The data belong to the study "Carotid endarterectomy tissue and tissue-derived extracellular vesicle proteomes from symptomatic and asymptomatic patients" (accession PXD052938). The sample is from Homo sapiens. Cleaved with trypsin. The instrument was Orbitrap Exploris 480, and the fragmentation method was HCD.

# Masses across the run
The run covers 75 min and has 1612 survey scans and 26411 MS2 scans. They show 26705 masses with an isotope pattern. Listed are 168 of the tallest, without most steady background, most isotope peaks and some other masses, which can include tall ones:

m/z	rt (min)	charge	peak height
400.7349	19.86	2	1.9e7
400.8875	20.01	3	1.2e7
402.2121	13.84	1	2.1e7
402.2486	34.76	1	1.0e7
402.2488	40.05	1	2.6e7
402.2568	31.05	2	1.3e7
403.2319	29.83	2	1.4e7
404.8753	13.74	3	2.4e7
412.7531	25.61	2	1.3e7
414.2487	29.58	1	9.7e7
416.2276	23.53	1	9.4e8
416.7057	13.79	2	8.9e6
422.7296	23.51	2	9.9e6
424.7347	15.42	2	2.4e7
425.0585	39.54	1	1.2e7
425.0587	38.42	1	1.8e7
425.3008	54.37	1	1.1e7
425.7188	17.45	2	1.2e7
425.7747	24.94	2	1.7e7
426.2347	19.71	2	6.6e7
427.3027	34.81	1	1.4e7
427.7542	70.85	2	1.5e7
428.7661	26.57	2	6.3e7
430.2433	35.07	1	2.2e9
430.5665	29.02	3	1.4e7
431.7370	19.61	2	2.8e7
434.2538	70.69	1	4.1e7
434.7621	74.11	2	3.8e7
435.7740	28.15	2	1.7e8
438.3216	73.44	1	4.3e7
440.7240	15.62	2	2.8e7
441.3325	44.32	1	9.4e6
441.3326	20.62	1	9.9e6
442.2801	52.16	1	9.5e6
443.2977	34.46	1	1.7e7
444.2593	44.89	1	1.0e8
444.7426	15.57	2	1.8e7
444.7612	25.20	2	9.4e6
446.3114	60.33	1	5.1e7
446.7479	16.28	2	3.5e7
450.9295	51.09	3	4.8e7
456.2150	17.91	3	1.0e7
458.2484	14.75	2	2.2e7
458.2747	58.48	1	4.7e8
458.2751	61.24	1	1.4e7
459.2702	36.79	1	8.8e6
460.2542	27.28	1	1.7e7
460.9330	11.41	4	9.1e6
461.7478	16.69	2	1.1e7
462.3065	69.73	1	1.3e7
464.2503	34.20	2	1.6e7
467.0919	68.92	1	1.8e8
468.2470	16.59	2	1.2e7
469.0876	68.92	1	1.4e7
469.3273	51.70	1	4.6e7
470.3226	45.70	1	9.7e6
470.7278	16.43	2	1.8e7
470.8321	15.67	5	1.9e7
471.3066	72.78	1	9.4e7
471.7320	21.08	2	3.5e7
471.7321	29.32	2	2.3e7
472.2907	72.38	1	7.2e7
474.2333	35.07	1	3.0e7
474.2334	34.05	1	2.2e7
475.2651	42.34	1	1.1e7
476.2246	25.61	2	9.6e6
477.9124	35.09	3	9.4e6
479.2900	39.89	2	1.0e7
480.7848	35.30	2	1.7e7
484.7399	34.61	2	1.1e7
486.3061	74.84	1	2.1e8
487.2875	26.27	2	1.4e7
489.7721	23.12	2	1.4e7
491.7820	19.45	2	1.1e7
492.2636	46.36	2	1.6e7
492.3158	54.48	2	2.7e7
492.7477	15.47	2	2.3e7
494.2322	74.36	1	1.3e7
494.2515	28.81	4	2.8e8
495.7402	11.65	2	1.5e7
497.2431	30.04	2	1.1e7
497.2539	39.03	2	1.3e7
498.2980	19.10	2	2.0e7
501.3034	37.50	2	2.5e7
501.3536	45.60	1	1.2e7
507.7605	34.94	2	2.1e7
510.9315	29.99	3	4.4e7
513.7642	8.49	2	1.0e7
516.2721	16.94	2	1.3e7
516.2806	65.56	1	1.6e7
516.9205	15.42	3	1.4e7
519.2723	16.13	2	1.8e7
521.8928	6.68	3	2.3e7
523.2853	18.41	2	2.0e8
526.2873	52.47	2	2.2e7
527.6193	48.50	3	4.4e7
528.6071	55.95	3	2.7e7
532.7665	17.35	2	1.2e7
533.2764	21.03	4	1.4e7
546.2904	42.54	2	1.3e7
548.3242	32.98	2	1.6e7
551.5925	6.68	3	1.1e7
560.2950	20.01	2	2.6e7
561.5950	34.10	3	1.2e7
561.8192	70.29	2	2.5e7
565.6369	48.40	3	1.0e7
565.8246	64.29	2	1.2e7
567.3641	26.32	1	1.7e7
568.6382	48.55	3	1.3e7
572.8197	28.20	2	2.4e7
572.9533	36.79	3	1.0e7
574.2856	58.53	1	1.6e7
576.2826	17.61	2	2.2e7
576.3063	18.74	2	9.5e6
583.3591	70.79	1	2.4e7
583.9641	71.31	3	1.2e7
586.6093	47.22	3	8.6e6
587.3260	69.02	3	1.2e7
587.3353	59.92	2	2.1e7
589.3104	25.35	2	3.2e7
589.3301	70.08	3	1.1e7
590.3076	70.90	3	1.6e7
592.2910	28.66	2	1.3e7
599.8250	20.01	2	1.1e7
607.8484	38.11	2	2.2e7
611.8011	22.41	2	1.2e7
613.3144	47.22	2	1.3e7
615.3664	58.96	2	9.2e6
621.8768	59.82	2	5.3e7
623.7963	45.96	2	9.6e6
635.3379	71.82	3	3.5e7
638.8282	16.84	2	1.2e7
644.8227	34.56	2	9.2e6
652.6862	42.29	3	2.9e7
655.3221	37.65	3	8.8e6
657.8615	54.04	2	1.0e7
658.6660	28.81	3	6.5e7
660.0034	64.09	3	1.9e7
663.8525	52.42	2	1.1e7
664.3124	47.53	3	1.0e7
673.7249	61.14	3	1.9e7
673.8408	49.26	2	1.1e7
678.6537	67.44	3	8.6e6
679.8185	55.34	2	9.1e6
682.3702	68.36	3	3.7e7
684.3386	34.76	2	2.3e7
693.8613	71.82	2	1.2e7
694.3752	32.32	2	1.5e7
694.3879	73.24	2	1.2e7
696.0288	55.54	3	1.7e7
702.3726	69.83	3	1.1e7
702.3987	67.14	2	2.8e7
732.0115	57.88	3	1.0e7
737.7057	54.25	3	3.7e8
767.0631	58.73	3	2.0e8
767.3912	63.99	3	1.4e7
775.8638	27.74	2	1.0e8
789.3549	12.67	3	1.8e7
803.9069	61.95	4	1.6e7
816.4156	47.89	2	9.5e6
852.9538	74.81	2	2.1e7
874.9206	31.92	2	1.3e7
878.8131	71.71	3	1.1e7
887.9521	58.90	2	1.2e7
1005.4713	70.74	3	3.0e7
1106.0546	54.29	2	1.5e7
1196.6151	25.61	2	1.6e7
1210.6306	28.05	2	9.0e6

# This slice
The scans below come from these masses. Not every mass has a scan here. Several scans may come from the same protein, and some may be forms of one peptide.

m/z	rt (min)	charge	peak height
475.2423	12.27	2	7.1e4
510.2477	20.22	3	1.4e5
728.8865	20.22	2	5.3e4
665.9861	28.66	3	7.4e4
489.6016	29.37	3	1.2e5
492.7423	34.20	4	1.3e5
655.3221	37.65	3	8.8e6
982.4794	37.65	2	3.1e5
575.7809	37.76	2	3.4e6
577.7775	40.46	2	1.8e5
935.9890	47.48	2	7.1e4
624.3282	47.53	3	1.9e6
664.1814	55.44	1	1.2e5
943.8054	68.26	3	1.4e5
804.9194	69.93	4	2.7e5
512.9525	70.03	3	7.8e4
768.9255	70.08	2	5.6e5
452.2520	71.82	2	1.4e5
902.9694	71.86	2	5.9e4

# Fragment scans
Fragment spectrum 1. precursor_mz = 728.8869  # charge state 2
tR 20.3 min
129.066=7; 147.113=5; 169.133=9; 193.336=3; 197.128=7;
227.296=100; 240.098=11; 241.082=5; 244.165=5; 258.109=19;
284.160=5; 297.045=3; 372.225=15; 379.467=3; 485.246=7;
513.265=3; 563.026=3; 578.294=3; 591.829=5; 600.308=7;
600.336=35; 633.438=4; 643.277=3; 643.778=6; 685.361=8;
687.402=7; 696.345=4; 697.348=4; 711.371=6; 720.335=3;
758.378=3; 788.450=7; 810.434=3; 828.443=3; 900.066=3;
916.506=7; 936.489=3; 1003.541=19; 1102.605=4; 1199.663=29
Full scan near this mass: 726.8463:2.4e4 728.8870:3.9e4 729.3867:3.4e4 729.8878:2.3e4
Candidate peptides:
1. EQPVSQTTTLPQK (0.99)
From: Prostacyclin synthase (PTGIS, Q16647)
Fragment matches:
600.336  y11²⁺
1199.663  y11
258.109  b2
1003.541  y9
372.225  y3
240.098  b2-H2O
169.133  PV-CO internal
197.128  PV internal
788.450  y7
916.506  y8
687.402  y6
147.113  y1
284.160  PVS internal
241.082  b2-NH3
1102.605  y10
513.265  PVSQT internal

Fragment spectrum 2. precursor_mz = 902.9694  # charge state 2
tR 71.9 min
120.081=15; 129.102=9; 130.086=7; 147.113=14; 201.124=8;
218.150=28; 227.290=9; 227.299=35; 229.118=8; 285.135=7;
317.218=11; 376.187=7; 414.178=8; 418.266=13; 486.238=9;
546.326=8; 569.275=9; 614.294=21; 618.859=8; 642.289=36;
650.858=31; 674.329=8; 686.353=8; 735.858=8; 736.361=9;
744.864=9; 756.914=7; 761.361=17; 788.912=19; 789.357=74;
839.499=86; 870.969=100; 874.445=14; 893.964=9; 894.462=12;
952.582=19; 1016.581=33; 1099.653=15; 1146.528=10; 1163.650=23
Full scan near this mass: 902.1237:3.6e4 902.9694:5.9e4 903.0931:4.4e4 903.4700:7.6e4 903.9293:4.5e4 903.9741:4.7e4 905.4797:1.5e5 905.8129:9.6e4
Candidate peptides:
1. LDFEHFLPM[+15.9949]LQTVAK (0.85)
2. LDFEHFLP[+15.9949]MLQTVAK (0.15)
The peaks do not settle the modification site.
From: Myosin light polypeptide 6 (MYL6, P60660)
Fragment matches for the first candidate:
870.969  prec-CH4SO²⁺
839.499  y8-CH4SO
789.357  b6
642.289  b5
1016.581  y9
650.858  y11²⁺
218.150  y2
1163.650  y10
614.294  a5
952.582  y9-CH4SO
788.912  y13²⁺
761.361  a6
120.081  imm. F
1099.653  y10-CH4SO
147.113  y1
418.266  y4
894.462  prec-NH3²⁺
317.218  y3
1146.528  b9
486.238  PM[+15.9949]LQ internal
744.864  b12²⁺
893.964  prec-H2O²⁺
129.102  y1-H2O
736.361  b12-H2O²⁺ isotope
686.353  PM[+15.9949]LQTV internal
414.178  FEH internal
735.858  b12-H2O²⁺
618.859  y11-CH4SO²⁺
546.326  y5
229.118  b2
201.124  a2
285.135  HF internal
376.187  b3
130.086  y1-NH3
756.914  y13-CH4SO²⁺

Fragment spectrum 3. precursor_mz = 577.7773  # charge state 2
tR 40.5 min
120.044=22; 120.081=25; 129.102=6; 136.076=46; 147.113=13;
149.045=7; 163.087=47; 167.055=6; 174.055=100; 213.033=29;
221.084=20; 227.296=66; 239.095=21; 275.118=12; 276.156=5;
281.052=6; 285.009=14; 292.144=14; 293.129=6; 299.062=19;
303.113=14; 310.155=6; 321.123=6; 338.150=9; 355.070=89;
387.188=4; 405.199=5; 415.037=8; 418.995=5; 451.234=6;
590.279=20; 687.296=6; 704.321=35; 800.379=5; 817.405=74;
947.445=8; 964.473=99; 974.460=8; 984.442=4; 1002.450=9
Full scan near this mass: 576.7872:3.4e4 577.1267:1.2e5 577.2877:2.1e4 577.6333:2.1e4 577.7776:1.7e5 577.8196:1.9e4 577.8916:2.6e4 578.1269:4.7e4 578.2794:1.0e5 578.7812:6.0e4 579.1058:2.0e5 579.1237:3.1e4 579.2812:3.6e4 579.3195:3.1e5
Candidate peptides:
1. W[+3.9949]FLNGQEEK (0.90)
From: HLA class II histocompatibility antigen, DRB1 beta chain (HLA-DRB1, P01911)
Fragment matches:
964.473  y8
817.405  y7
163.087  a1
704.321  y6
120.081  imm. F
590.279  y5
147.113  y1
338.150  b2
947.445  y8-NH3
310.155  a2
451.234  b3
129.102  y1-H2O
687.296  y6-NH3
276.156  y2
800.379  y7-NH3
405.199  y3
387.188  y3-H2O

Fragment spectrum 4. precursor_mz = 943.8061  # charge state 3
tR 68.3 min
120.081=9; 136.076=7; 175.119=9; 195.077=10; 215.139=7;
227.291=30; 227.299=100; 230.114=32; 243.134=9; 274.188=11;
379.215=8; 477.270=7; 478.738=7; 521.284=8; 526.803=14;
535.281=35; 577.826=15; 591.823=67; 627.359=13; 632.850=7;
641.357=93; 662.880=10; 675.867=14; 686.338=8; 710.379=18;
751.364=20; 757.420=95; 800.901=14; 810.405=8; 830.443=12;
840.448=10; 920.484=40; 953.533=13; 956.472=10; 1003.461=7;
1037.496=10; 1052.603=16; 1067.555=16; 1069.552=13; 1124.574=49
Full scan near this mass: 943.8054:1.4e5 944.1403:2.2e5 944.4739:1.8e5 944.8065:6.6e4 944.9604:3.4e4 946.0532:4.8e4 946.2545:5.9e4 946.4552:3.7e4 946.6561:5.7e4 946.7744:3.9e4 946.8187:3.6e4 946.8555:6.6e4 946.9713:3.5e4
Candidate peptides:
1. TQPLQHHNLLVC[+47.9847]SVSGFYPGSIEVR (0.35)
From: HLA class II histocompatibility antigen, DRB1 beta chain (HLA-DRB1, P01911) (or a close relative), if the peptide is right
Fragment matches:
757.420  y7
641.357  b11²⁺
591.823  b10²⁺
1124.574  y10
920.484  y8
535.281  b9²⁺
230.114  b2
751.364  b13-H2O²⁺
1067.555  y9
800.901  b14-H2O²⁺
1069.552  b9
274.188  y2
956.472  b8
175.119  y1
120.081  imm. F
243.134  IE internal
379.215  y7²⁺
632.850  b11-NH3²⁺
478.738  b8²⁺
215.139  IE-CO internal
136.076  imm. Y

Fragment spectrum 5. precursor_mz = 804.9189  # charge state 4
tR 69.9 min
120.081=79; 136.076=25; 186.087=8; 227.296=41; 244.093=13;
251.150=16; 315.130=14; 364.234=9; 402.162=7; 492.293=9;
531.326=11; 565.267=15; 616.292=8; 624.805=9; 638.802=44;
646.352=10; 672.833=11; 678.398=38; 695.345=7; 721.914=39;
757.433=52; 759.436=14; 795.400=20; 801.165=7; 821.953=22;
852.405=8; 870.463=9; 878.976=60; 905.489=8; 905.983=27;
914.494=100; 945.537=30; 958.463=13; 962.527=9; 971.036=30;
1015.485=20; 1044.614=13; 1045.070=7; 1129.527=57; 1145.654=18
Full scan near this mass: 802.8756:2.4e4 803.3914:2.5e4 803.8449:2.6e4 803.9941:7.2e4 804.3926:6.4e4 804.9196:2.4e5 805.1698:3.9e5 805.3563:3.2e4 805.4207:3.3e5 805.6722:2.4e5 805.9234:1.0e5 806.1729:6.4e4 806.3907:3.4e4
Candidate peptides:
1. LHLQSTDYGNFLANEASPLTVSVIDDRLK (0.99)
From: V-type proton ATPase subunit d 1 (ATP6V0D1, P61421)
Fragment matches:
914.494  y17²⁺
120.081  imm. F
878.976  y16²⁺
1129.527  b10
757.433  y14²⁺
638.802  b11²⁺
721.914  y13²⁺
678.398  y12²⁺
971.036  y18²⁺
945.537  y8
905.983  y17-NH3²⁺
136.076  imm. Y
821.953  y15²⁺
795.400  b7
1015.485  b9
1145.654  y10
251.150  b2
565.267  b10²⁺
759.436  y6
315.130  ANE internal
244.093  NE internal
958.463  b8
1044.614  y9
531.326  y4
646.352  y5
870.463  y16-NH3²⁺
492.293  b4
364.234  b3
962.527  y18-NH3²⁺
905.489  y17-H2O²⁺
852.405  b15²⁺
186.087  AN internal
402.162  NEAS internal
695.345  b12²⁺

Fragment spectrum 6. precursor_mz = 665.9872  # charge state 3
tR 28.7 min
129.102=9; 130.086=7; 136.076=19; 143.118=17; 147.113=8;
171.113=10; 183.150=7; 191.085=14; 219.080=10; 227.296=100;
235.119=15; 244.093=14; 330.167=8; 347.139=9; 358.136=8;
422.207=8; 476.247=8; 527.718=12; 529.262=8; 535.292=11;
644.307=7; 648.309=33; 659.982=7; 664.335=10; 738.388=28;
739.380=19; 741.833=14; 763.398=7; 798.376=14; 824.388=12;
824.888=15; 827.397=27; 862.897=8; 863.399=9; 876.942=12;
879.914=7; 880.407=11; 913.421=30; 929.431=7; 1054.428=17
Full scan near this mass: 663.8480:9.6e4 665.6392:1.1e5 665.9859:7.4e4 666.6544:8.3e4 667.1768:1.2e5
Candidate peptides:
1. AVTELGRPDAEYW[+31.9898]NSQK (0.35)
From: HLA class II histocompatibility antigen, DRB1 beta chain (HLA-DRB1, P01911) (or a close relative), if the peptide is right
Fragment matches:
913.421  y15²⁺
136.076  imm. Y
143.118  a2
798.376  y13²⁺
741.833  y12²⁺
171.113  b2
863.399  y14²⁺ isotope
129.102  y1-H2O
147.113  y1
330.167  VTE internal
476.247  y4
862.897  y14²⁺
659.982  prec-H2O³⁺
130.086  y1-NH3

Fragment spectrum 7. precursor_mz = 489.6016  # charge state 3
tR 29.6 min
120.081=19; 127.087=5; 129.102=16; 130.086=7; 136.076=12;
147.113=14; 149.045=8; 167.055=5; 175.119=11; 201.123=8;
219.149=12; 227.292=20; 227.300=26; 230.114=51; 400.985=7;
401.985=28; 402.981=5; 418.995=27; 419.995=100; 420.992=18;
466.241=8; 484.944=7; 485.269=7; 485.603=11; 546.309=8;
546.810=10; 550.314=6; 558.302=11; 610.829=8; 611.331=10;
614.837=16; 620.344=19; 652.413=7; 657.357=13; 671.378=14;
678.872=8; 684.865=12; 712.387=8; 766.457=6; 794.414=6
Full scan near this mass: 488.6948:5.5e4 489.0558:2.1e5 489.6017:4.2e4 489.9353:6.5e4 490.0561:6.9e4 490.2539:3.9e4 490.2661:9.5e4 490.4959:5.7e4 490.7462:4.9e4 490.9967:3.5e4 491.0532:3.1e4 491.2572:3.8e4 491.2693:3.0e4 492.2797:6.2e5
Candidate peptides:
1. VFEGPPKPEEPLK (0.90)
From: Neutral cholesterol ester hydrolase 1 (NCEH1, Q6PIU2)
Fragment matches:
120.081  imm. F
129.102  y1-H2O
147.113  y1
219.149  a2
546.810  y10²⁺ isotope
611.331  y11²⁺ isotope
712.387  y6
546.309  y10²⁺
610.829  y11²⁺
130.086  y1-NH3

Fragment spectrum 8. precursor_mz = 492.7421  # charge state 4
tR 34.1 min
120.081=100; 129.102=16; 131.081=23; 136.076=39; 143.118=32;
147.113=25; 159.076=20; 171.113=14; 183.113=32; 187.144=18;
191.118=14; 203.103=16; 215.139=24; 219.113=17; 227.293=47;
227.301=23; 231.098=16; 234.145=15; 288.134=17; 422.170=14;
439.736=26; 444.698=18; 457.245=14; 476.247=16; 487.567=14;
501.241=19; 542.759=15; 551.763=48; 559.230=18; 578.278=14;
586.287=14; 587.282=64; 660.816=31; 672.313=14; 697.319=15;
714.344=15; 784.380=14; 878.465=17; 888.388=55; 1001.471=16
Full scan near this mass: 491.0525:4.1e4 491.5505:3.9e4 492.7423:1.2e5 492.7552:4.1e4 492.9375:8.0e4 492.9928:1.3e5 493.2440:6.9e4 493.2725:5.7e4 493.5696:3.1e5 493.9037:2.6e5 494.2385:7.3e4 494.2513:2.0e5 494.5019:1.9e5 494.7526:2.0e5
Candidate peptides:
1. AVTELGRPDAEYW[+3.9949]NSQK (0.35)
From: HLA class II histocompatibility antigen, DRB1 beta chain (HLA-DRB1, P01911) (or a close relative), if the peptide is right
Fragment matches:
136.076  imm. Y
143.118  a2
147.113  y1
129.102  y1-H2O
476.247  y4
171.113  b2
784.380  y13²⁺

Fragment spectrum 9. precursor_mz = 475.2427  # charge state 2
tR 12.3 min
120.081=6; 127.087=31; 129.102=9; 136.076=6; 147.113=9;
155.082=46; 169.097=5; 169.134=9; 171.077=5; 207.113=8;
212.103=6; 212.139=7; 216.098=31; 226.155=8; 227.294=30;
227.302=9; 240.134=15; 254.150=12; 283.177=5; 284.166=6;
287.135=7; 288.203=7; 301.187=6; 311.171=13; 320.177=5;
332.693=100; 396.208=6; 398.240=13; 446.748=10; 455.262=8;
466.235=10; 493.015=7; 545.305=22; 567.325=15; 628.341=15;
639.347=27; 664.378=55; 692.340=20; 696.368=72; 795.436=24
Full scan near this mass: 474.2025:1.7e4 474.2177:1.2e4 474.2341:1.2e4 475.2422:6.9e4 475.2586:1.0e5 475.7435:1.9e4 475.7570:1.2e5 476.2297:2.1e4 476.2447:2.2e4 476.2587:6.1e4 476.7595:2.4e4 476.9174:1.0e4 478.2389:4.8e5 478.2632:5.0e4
Candidate peptides:
1. GTVM[+15.9949]GAEIR (0.85)
From: Myosin light polypeptide 6 (MYL6, P60660) (or a close relative)
Fragment matches:
545.305  y5
692.340  y6
628.341  y6-CH4SO
240.134  b3-H2O
466.235  prec-H2O²⁺
288.203  y2
396.208  y7²⁺

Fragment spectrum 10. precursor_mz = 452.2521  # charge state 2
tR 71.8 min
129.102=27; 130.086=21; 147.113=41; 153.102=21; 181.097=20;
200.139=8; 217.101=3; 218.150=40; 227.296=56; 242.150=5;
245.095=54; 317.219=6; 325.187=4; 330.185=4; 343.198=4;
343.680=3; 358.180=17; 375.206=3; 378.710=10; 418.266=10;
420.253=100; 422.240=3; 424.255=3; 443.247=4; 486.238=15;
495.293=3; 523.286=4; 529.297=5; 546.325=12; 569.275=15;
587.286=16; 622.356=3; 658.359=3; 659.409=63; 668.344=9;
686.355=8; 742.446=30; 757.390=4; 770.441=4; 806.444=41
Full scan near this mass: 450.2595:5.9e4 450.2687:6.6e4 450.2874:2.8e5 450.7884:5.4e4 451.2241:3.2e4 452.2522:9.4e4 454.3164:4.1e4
Relative to scan 2, the neutral mass is about 901.43 Da lighter. Recurring here: scan 2's y1, y2, y3, y4 and y5. Shifted by that mass: that scan's b9 to 245.095 (b2 here).
Candidate peptides:
1. PM[+15.9949]LQTVAK (0.99)
From: Myosin light polypeptide 6 (MYL6, P60660)
Fragment matches:
420.253  prec-CH4SO²⁺
659.409  y6
245.095  b2
806.444  y7
147.113  y1
218.150  y2
742.446  y7-CH4SO
129.102  y1-H2O
130.086  y1-NH3
181.097  b2-CH4SO
358.180  b3
587.286  b5
569.275  b5-H2O
486.238  b4
546.325  y5
418.266  y4
668.344  b6-H2O
200.139  y2-H2O
686.355  b6
317.219  y3
529.297  y5-NH3
242.150  LQ internal
443.247  prec-H2O²⁺
523.286  b5-CH4SO
330.185  a3
343.198  LQT internal
325.187  LQT-H2O internal
757.390  b7
422.240  b4-CH4SO
217.101  a2
658.359  a6
622.356  b6-CH4SO

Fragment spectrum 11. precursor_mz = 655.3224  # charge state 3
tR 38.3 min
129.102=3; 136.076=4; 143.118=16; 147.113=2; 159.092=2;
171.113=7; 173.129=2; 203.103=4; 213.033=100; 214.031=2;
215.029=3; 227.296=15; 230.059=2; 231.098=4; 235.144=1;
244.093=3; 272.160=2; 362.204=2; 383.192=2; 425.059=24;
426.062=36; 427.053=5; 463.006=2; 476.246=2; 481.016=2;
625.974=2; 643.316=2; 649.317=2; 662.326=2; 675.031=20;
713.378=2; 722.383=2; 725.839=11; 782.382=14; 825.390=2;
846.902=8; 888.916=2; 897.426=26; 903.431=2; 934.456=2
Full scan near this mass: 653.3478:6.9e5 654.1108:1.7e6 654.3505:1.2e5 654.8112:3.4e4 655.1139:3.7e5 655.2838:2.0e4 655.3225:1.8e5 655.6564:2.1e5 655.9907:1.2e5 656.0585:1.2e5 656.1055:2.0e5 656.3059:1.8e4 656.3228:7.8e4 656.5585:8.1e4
Candidate peptides:
1. AVTELGRPDAEYWNSQK (0.99)
From: HLA class II histocompatibility antigen, DRB1 beta chain (HLA-DRB1, P01911) (or a close relative)
Fragment matches:
897.426  y15²⁺
143.118  a2
782.382  y13²⁺
725.839  y12²⁺
846.902  y14²⁺
171.113  b2
136.076  imm. Y
129.102  y1-H2O
662.326  y5
649.317  prec-H2O³⁺
159.092  imm. W
888.916  y15-NH3²⁺
476.246  y4
383.192  b4-H2O
272.160  b3
825.390  y6
147.113  y1
362.204  y3

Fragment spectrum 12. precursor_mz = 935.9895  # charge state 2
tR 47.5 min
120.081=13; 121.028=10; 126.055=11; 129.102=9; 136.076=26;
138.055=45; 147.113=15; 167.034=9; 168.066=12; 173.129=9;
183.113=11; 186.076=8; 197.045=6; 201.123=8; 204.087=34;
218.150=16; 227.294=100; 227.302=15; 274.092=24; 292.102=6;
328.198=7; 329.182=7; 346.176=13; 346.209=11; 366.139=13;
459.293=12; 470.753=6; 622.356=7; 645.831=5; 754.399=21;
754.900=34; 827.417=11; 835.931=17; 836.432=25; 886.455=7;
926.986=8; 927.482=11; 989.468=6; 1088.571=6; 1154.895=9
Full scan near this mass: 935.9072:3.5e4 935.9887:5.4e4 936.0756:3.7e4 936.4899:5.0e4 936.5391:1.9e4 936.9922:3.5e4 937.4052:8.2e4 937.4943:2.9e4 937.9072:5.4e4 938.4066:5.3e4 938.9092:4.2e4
Candidate peptides:
1. VTYPEENRIFYLQAK (0.99)
From: Urea transporter 1 (SLC14A1, Q13336)
Fragment matches:
754.900  y12²⁺ isotope
136.076  imm. Y
836.432  y13²⁺ isotope
754.399  y12²⁺
835.931  y13²⁺
218.150  y2
147.113  y1
346.176  b3-H2O
120.081  imm. F
459.293  y4
346.209  y3
183.113  b2-H2O
827.417  b13²⁺
927.482  prec-NH3²⁺
173.129  a2
129.102  y1-H2O
201.123  b2
926.986  prec-H2O²⁺
886.455  y14²⁺
329.182  y3-NH3
328.198  y3-H2O
622.356  y5
989.468  b8

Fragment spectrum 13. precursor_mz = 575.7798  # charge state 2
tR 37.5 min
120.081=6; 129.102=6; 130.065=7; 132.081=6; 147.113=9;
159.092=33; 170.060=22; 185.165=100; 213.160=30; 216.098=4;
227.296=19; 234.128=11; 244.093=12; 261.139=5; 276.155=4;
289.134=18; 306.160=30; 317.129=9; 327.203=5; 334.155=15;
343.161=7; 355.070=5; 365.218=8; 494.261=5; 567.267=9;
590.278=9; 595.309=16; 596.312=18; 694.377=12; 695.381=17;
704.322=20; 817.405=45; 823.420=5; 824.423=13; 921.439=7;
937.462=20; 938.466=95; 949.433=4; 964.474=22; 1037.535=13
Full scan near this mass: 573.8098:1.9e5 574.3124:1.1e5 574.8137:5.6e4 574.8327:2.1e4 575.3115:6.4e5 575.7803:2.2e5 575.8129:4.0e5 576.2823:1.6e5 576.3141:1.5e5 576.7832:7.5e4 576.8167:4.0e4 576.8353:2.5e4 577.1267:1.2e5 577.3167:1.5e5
Compared with scan 3, the neutral mass is about 3.99 Da lighter. The peaks in common include scan 3's y1, y2, y5, y6, y7 and y8. Moved by the same mass: that scan's b2 to 334.155.
Candidate peptides:
1. WFLNGQEEK (0.99)
From: HLA class II histocompatibility antigen, DRB1 beta chain (HLA-DRB1, P01911)
Fragment matches:
817.405  y7
159.092  imm. W
306.160  a2
964.474  y8
704.322  y6
334.155  b2
567.267  prec-NH3²⁺
147.113  y1
590.278  y5
129.102  y1-H2O
120.081  imm. F
276.155  y2

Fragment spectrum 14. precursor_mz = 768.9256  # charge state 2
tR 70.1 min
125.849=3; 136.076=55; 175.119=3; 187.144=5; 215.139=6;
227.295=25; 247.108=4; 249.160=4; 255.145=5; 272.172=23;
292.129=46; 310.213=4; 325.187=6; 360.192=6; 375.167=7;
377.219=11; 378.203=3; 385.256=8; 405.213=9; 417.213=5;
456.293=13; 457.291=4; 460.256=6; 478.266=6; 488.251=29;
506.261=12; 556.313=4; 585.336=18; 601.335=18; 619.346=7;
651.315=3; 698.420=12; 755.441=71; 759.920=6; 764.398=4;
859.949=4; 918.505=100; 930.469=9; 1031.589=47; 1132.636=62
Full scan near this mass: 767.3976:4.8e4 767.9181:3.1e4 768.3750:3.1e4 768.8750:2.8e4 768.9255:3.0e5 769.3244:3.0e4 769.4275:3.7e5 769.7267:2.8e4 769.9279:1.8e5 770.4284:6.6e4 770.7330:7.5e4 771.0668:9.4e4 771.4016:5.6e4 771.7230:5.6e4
Candidate peptides:
1. AGYLTLYGIEALPR (0.99)
From: Prostacyclin synthase (PTGIS, Q16647)
Fragment matches:
918.505  y8
755.441  y7
1132.636  y10
136.076  imm. Y
1031.589  y9
292.129  b3
488.251  b5-H2O
272.172  y2
585.336  y5
601.335  b6-H2O
456.293  y4
698.420  y6
506.261  b5
377.219  a4
405.213  b4
385.256  y3
619.346  b6
215.139  LT internal
478.266  a5
759.920  prec-H2O²⁺
360.192  YLT-H2O internal
187.144  LT-CO internal
255.145  y2-NH3
764.398  b7-H2O
378.203  YLT internal
175.119  y1

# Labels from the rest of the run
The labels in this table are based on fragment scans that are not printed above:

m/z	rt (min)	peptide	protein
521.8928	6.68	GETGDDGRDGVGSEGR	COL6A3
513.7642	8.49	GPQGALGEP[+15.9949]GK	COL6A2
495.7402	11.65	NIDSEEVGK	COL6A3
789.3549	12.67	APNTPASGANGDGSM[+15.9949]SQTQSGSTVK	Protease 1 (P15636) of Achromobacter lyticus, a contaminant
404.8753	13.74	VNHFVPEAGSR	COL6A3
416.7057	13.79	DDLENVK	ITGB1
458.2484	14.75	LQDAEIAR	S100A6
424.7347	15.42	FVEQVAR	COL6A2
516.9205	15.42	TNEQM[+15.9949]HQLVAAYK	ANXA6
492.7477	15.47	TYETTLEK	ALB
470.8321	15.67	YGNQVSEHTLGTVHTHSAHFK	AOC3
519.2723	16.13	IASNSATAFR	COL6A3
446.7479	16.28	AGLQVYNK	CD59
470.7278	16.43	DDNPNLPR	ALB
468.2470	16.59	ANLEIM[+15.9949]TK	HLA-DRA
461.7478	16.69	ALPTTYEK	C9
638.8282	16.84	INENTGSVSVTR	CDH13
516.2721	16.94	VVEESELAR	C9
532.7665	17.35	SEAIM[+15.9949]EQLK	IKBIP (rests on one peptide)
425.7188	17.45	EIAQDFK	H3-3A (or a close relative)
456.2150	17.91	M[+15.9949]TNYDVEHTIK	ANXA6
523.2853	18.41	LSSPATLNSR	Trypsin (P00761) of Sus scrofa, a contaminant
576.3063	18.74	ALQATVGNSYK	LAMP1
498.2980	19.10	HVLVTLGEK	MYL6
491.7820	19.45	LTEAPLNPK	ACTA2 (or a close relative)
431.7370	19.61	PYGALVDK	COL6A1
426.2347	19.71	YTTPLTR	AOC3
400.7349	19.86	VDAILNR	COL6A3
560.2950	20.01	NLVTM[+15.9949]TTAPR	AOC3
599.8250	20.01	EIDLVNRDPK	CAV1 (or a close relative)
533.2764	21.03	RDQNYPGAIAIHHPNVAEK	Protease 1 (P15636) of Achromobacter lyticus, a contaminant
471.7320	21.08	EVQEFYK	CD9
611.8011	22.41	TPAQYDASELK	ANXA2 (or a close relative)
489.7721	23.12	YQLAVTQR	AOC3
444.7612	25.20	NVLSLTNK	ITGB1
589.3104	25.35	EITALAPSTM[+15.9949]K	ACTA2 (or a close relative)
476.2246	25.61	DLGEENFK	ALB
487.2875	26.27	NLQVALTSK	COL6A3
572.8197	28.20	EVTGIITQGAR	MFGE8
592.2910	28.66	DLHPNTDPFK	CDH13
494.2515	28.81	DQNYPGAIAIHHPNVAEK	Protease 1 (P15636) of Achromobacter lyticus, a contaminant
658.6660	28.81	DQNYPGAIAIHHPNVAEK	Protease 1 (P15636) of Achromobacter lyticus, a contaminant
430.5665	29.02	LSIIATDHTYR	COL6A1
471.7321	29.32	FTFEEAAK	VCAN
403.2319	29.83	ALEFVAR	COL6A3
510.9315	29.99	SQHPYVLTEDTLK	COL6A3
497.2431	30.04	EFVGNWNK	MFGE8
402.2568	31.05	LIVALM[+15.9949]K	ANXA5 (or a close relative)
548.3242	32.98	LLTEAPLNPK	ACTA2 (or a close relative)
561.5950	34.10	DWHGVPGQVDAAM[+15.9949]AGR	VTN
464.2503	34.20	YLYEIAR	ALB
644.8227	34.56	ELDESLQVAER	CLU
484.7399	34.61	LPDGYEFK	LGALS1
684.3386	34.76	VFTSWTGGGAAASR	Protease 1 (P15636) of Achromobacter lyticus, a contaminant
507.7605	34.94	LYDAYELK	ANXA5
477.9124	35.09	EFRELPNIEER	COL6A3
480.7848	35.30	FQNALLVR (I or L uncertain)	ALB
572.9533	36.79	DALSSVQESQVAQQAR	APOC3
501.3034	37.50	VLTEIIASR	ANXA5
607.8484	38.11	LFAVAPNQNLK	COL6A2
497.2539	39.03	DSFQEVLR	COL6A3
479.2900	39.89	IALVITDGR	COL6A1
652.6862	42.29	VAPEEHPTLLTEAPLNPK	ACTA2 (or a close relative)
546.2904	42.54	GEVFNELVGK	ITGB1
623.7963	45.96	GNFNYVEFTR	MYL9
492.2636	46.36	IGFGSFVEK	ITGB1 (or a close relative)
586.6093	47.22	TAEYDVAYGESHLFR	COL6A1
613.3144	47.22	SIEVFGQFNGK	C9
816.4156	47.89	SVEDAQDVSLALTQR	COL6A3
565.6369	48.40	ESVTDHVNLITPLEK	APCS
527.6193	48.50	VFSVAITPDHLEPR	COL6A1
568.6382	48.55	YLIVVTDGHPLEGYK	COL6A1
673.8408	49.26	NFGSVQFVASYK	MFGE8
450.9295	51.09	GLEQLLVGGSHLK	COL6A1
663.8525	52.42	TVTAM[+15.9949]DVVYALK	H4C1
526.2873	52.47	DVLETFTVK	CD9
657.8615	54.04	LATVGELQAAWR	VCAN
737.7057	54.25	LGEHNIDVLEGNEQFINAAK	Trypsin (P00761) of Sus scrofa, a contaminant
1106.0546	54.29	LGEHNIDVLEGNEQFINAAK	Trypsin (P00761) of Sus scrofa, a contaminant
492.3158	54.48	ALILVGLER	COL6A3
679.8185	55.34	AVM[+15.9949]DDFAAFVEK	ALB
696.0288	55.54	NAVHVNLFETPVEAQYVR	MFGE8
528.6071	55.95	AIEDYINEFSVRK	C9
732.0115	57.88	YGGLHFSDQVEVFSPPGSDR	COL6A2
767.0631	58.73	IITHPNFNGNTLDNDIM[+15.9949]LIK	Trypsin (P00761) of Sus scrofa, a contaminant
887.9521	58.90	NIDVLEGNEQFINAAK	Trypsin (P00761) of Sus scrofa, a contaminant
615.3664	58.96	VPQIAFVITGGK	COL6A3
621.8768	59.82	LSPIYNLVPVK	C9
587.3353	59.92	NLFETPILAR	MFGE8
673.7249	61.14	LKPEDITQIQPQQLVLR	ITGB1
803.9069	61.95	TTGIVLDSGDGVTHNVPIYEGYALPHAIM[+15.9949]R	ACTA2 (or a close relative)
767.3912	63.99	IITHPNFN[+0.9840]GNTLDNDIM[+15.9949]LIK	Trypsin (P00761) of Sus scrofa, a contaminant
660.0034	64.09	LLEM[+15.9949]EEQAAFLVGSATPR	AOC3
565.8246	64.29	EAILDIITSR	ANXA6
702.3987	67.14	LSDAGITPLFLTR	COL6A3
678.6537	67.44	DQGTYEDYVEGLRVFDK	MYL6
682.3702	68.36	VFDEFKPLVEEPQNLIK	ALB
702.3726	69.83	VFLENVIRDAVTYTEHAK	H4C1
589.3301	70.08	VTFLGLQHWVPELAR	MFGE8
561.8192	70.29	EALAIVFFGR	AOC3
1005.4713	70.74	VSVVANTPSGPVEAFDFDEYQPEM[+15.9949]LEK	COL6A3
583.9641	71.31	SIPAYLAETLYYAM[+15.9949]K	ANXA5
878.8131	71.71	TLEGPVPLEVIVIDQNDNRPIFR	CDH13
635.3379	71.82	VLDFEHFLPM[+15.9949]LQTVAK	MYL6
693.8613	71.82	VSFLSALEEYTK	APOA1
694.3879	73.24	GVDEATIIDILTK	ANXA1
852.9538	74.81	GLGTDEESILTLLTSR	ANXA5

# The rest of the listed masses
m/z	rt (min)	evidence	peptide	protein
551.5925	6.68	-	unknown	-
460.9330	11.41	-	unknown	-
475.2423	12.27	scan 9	GTVM[+15.9949]GAEIR	MYL6 (or a close relative)
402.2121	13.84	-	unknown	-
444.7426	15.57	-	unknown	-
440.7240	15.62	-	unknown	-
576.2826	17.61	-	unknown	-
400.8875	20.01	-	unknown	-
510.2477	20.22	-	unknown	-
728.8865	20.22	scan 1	EQPVSQTTTLPQK	PTGIS
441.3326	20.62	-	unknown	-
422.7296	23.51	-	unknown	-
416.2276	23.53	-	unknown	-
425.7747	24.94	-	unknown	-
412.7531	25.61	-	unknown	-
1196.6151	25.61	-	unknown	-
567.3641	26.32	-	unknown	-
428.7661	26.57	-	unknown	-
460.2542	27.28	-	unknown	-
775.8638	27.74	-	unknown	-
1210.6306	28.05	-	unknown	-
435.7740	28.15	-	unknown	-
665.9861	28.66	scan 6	AVTELGRPDAEYW[+31.9898]NSQK (only a guess)	HLA-DRB1 (or a close relative), if the peptide is right
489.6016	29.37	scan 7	VFEGPPKPEEPLK	NCEH1
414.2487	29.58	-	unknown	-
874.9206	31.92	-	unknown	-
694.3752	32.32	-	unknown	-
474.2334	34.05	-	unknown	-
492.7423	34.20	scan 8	AVTELGRPDAEYW[+3.9949]NSQK (only a guess)	HLA-DRB1 (or a close relative), if the peptide is right
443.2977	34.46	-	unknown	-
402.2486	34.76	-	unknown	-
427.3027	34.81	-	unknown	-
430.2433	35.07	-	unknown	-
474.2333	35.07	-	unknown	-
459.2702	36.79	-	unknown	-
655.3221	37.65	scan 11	AVTELGRPDAEYWNSQK	HLA-DRB1 (or a close relative)
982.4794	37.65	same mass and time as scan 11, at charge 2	AVTELGRPDAEYWNSQK	HLA-DRB1 (or a close relative)
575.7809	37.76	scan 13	WFLNGQEEK	HLA-DRB1
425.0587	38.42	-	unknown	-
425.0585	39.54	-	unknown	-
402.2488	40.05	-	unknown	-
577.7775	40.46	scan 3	W[+3.9949]FLNGQEEK	HLA-DRB1
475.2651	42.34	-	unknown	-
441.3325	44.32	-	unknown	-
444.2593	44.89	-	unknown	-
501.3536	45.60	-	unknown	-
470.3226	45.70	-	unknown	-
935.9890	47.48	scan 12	VTYPEENRIFYLQAK	SLC14A1
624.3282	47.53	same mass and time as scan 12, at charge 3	VTYPEENRIFYLQAK	SLC14A1
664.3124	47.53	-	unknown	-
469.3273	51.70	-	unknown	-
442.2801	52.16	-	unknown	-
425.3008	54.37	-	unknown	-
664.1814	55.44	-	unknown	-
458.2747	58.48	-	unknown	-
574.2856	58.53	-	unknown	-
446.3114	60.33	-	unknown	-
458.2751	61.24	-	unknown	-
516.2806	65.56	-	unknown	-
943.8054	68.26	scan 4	TQPLQHHNLLVC[+47.9847]SVSGFYPGSIEVR (only a guess)	HLA-DRB1 (or a close relative), if the peptide is right
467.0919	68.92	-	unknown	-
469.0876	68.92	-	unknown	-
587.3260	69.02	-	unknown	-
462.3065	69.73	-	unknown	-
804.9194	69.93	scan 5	LHLQSTDYGNFLANEASPLTVSVIDDRLK	ATP6V0D1
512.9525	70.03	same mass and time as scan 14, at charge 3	AGYLTLYGIEALPR	PTGIS
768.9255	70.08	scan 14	AGYLTLYGIEALPR	PTGIS
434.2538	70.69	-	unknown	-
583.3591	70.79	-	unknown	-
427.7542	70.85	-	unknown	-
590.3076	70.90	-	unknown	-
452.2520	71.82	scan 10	PM[+15.9949]LQTVAK	MYL6
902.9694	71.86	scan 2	LDFEHFLPM[+15.9949]LQTVAK (site uncertain)	MYL6
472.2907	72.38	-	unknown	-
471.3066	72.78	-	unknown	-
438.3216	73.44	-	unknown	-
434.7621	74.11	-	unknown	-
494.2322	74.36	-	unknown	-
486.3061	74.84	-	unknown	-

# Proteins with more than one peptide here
- Scans 1 and 14: 2 peptides of Prostacyclin synthase (PTGIS, Q16647). These scans cover residues 175-188 and 321-333 of its 500 residues.
- Scans 2, 9 and 10: 3 peptides of Myosin light polypeptide 6 (MYL6, P60660). These scans cover residues 65-79 and 102-110 of its 151 residues. 1 of the peptides could also come from a close relative.
- Scans 3, 11 and 13: 2 peptides of HLA class II histocompatibility antigen, DRB1 beta chain (HLA-DRB1, P01911). These scans cover residues 78-94 and 160-168 of its 266 residues. 1 of the peptides could also come from a close relative. Scans 4, 6 and 8 may belong here too.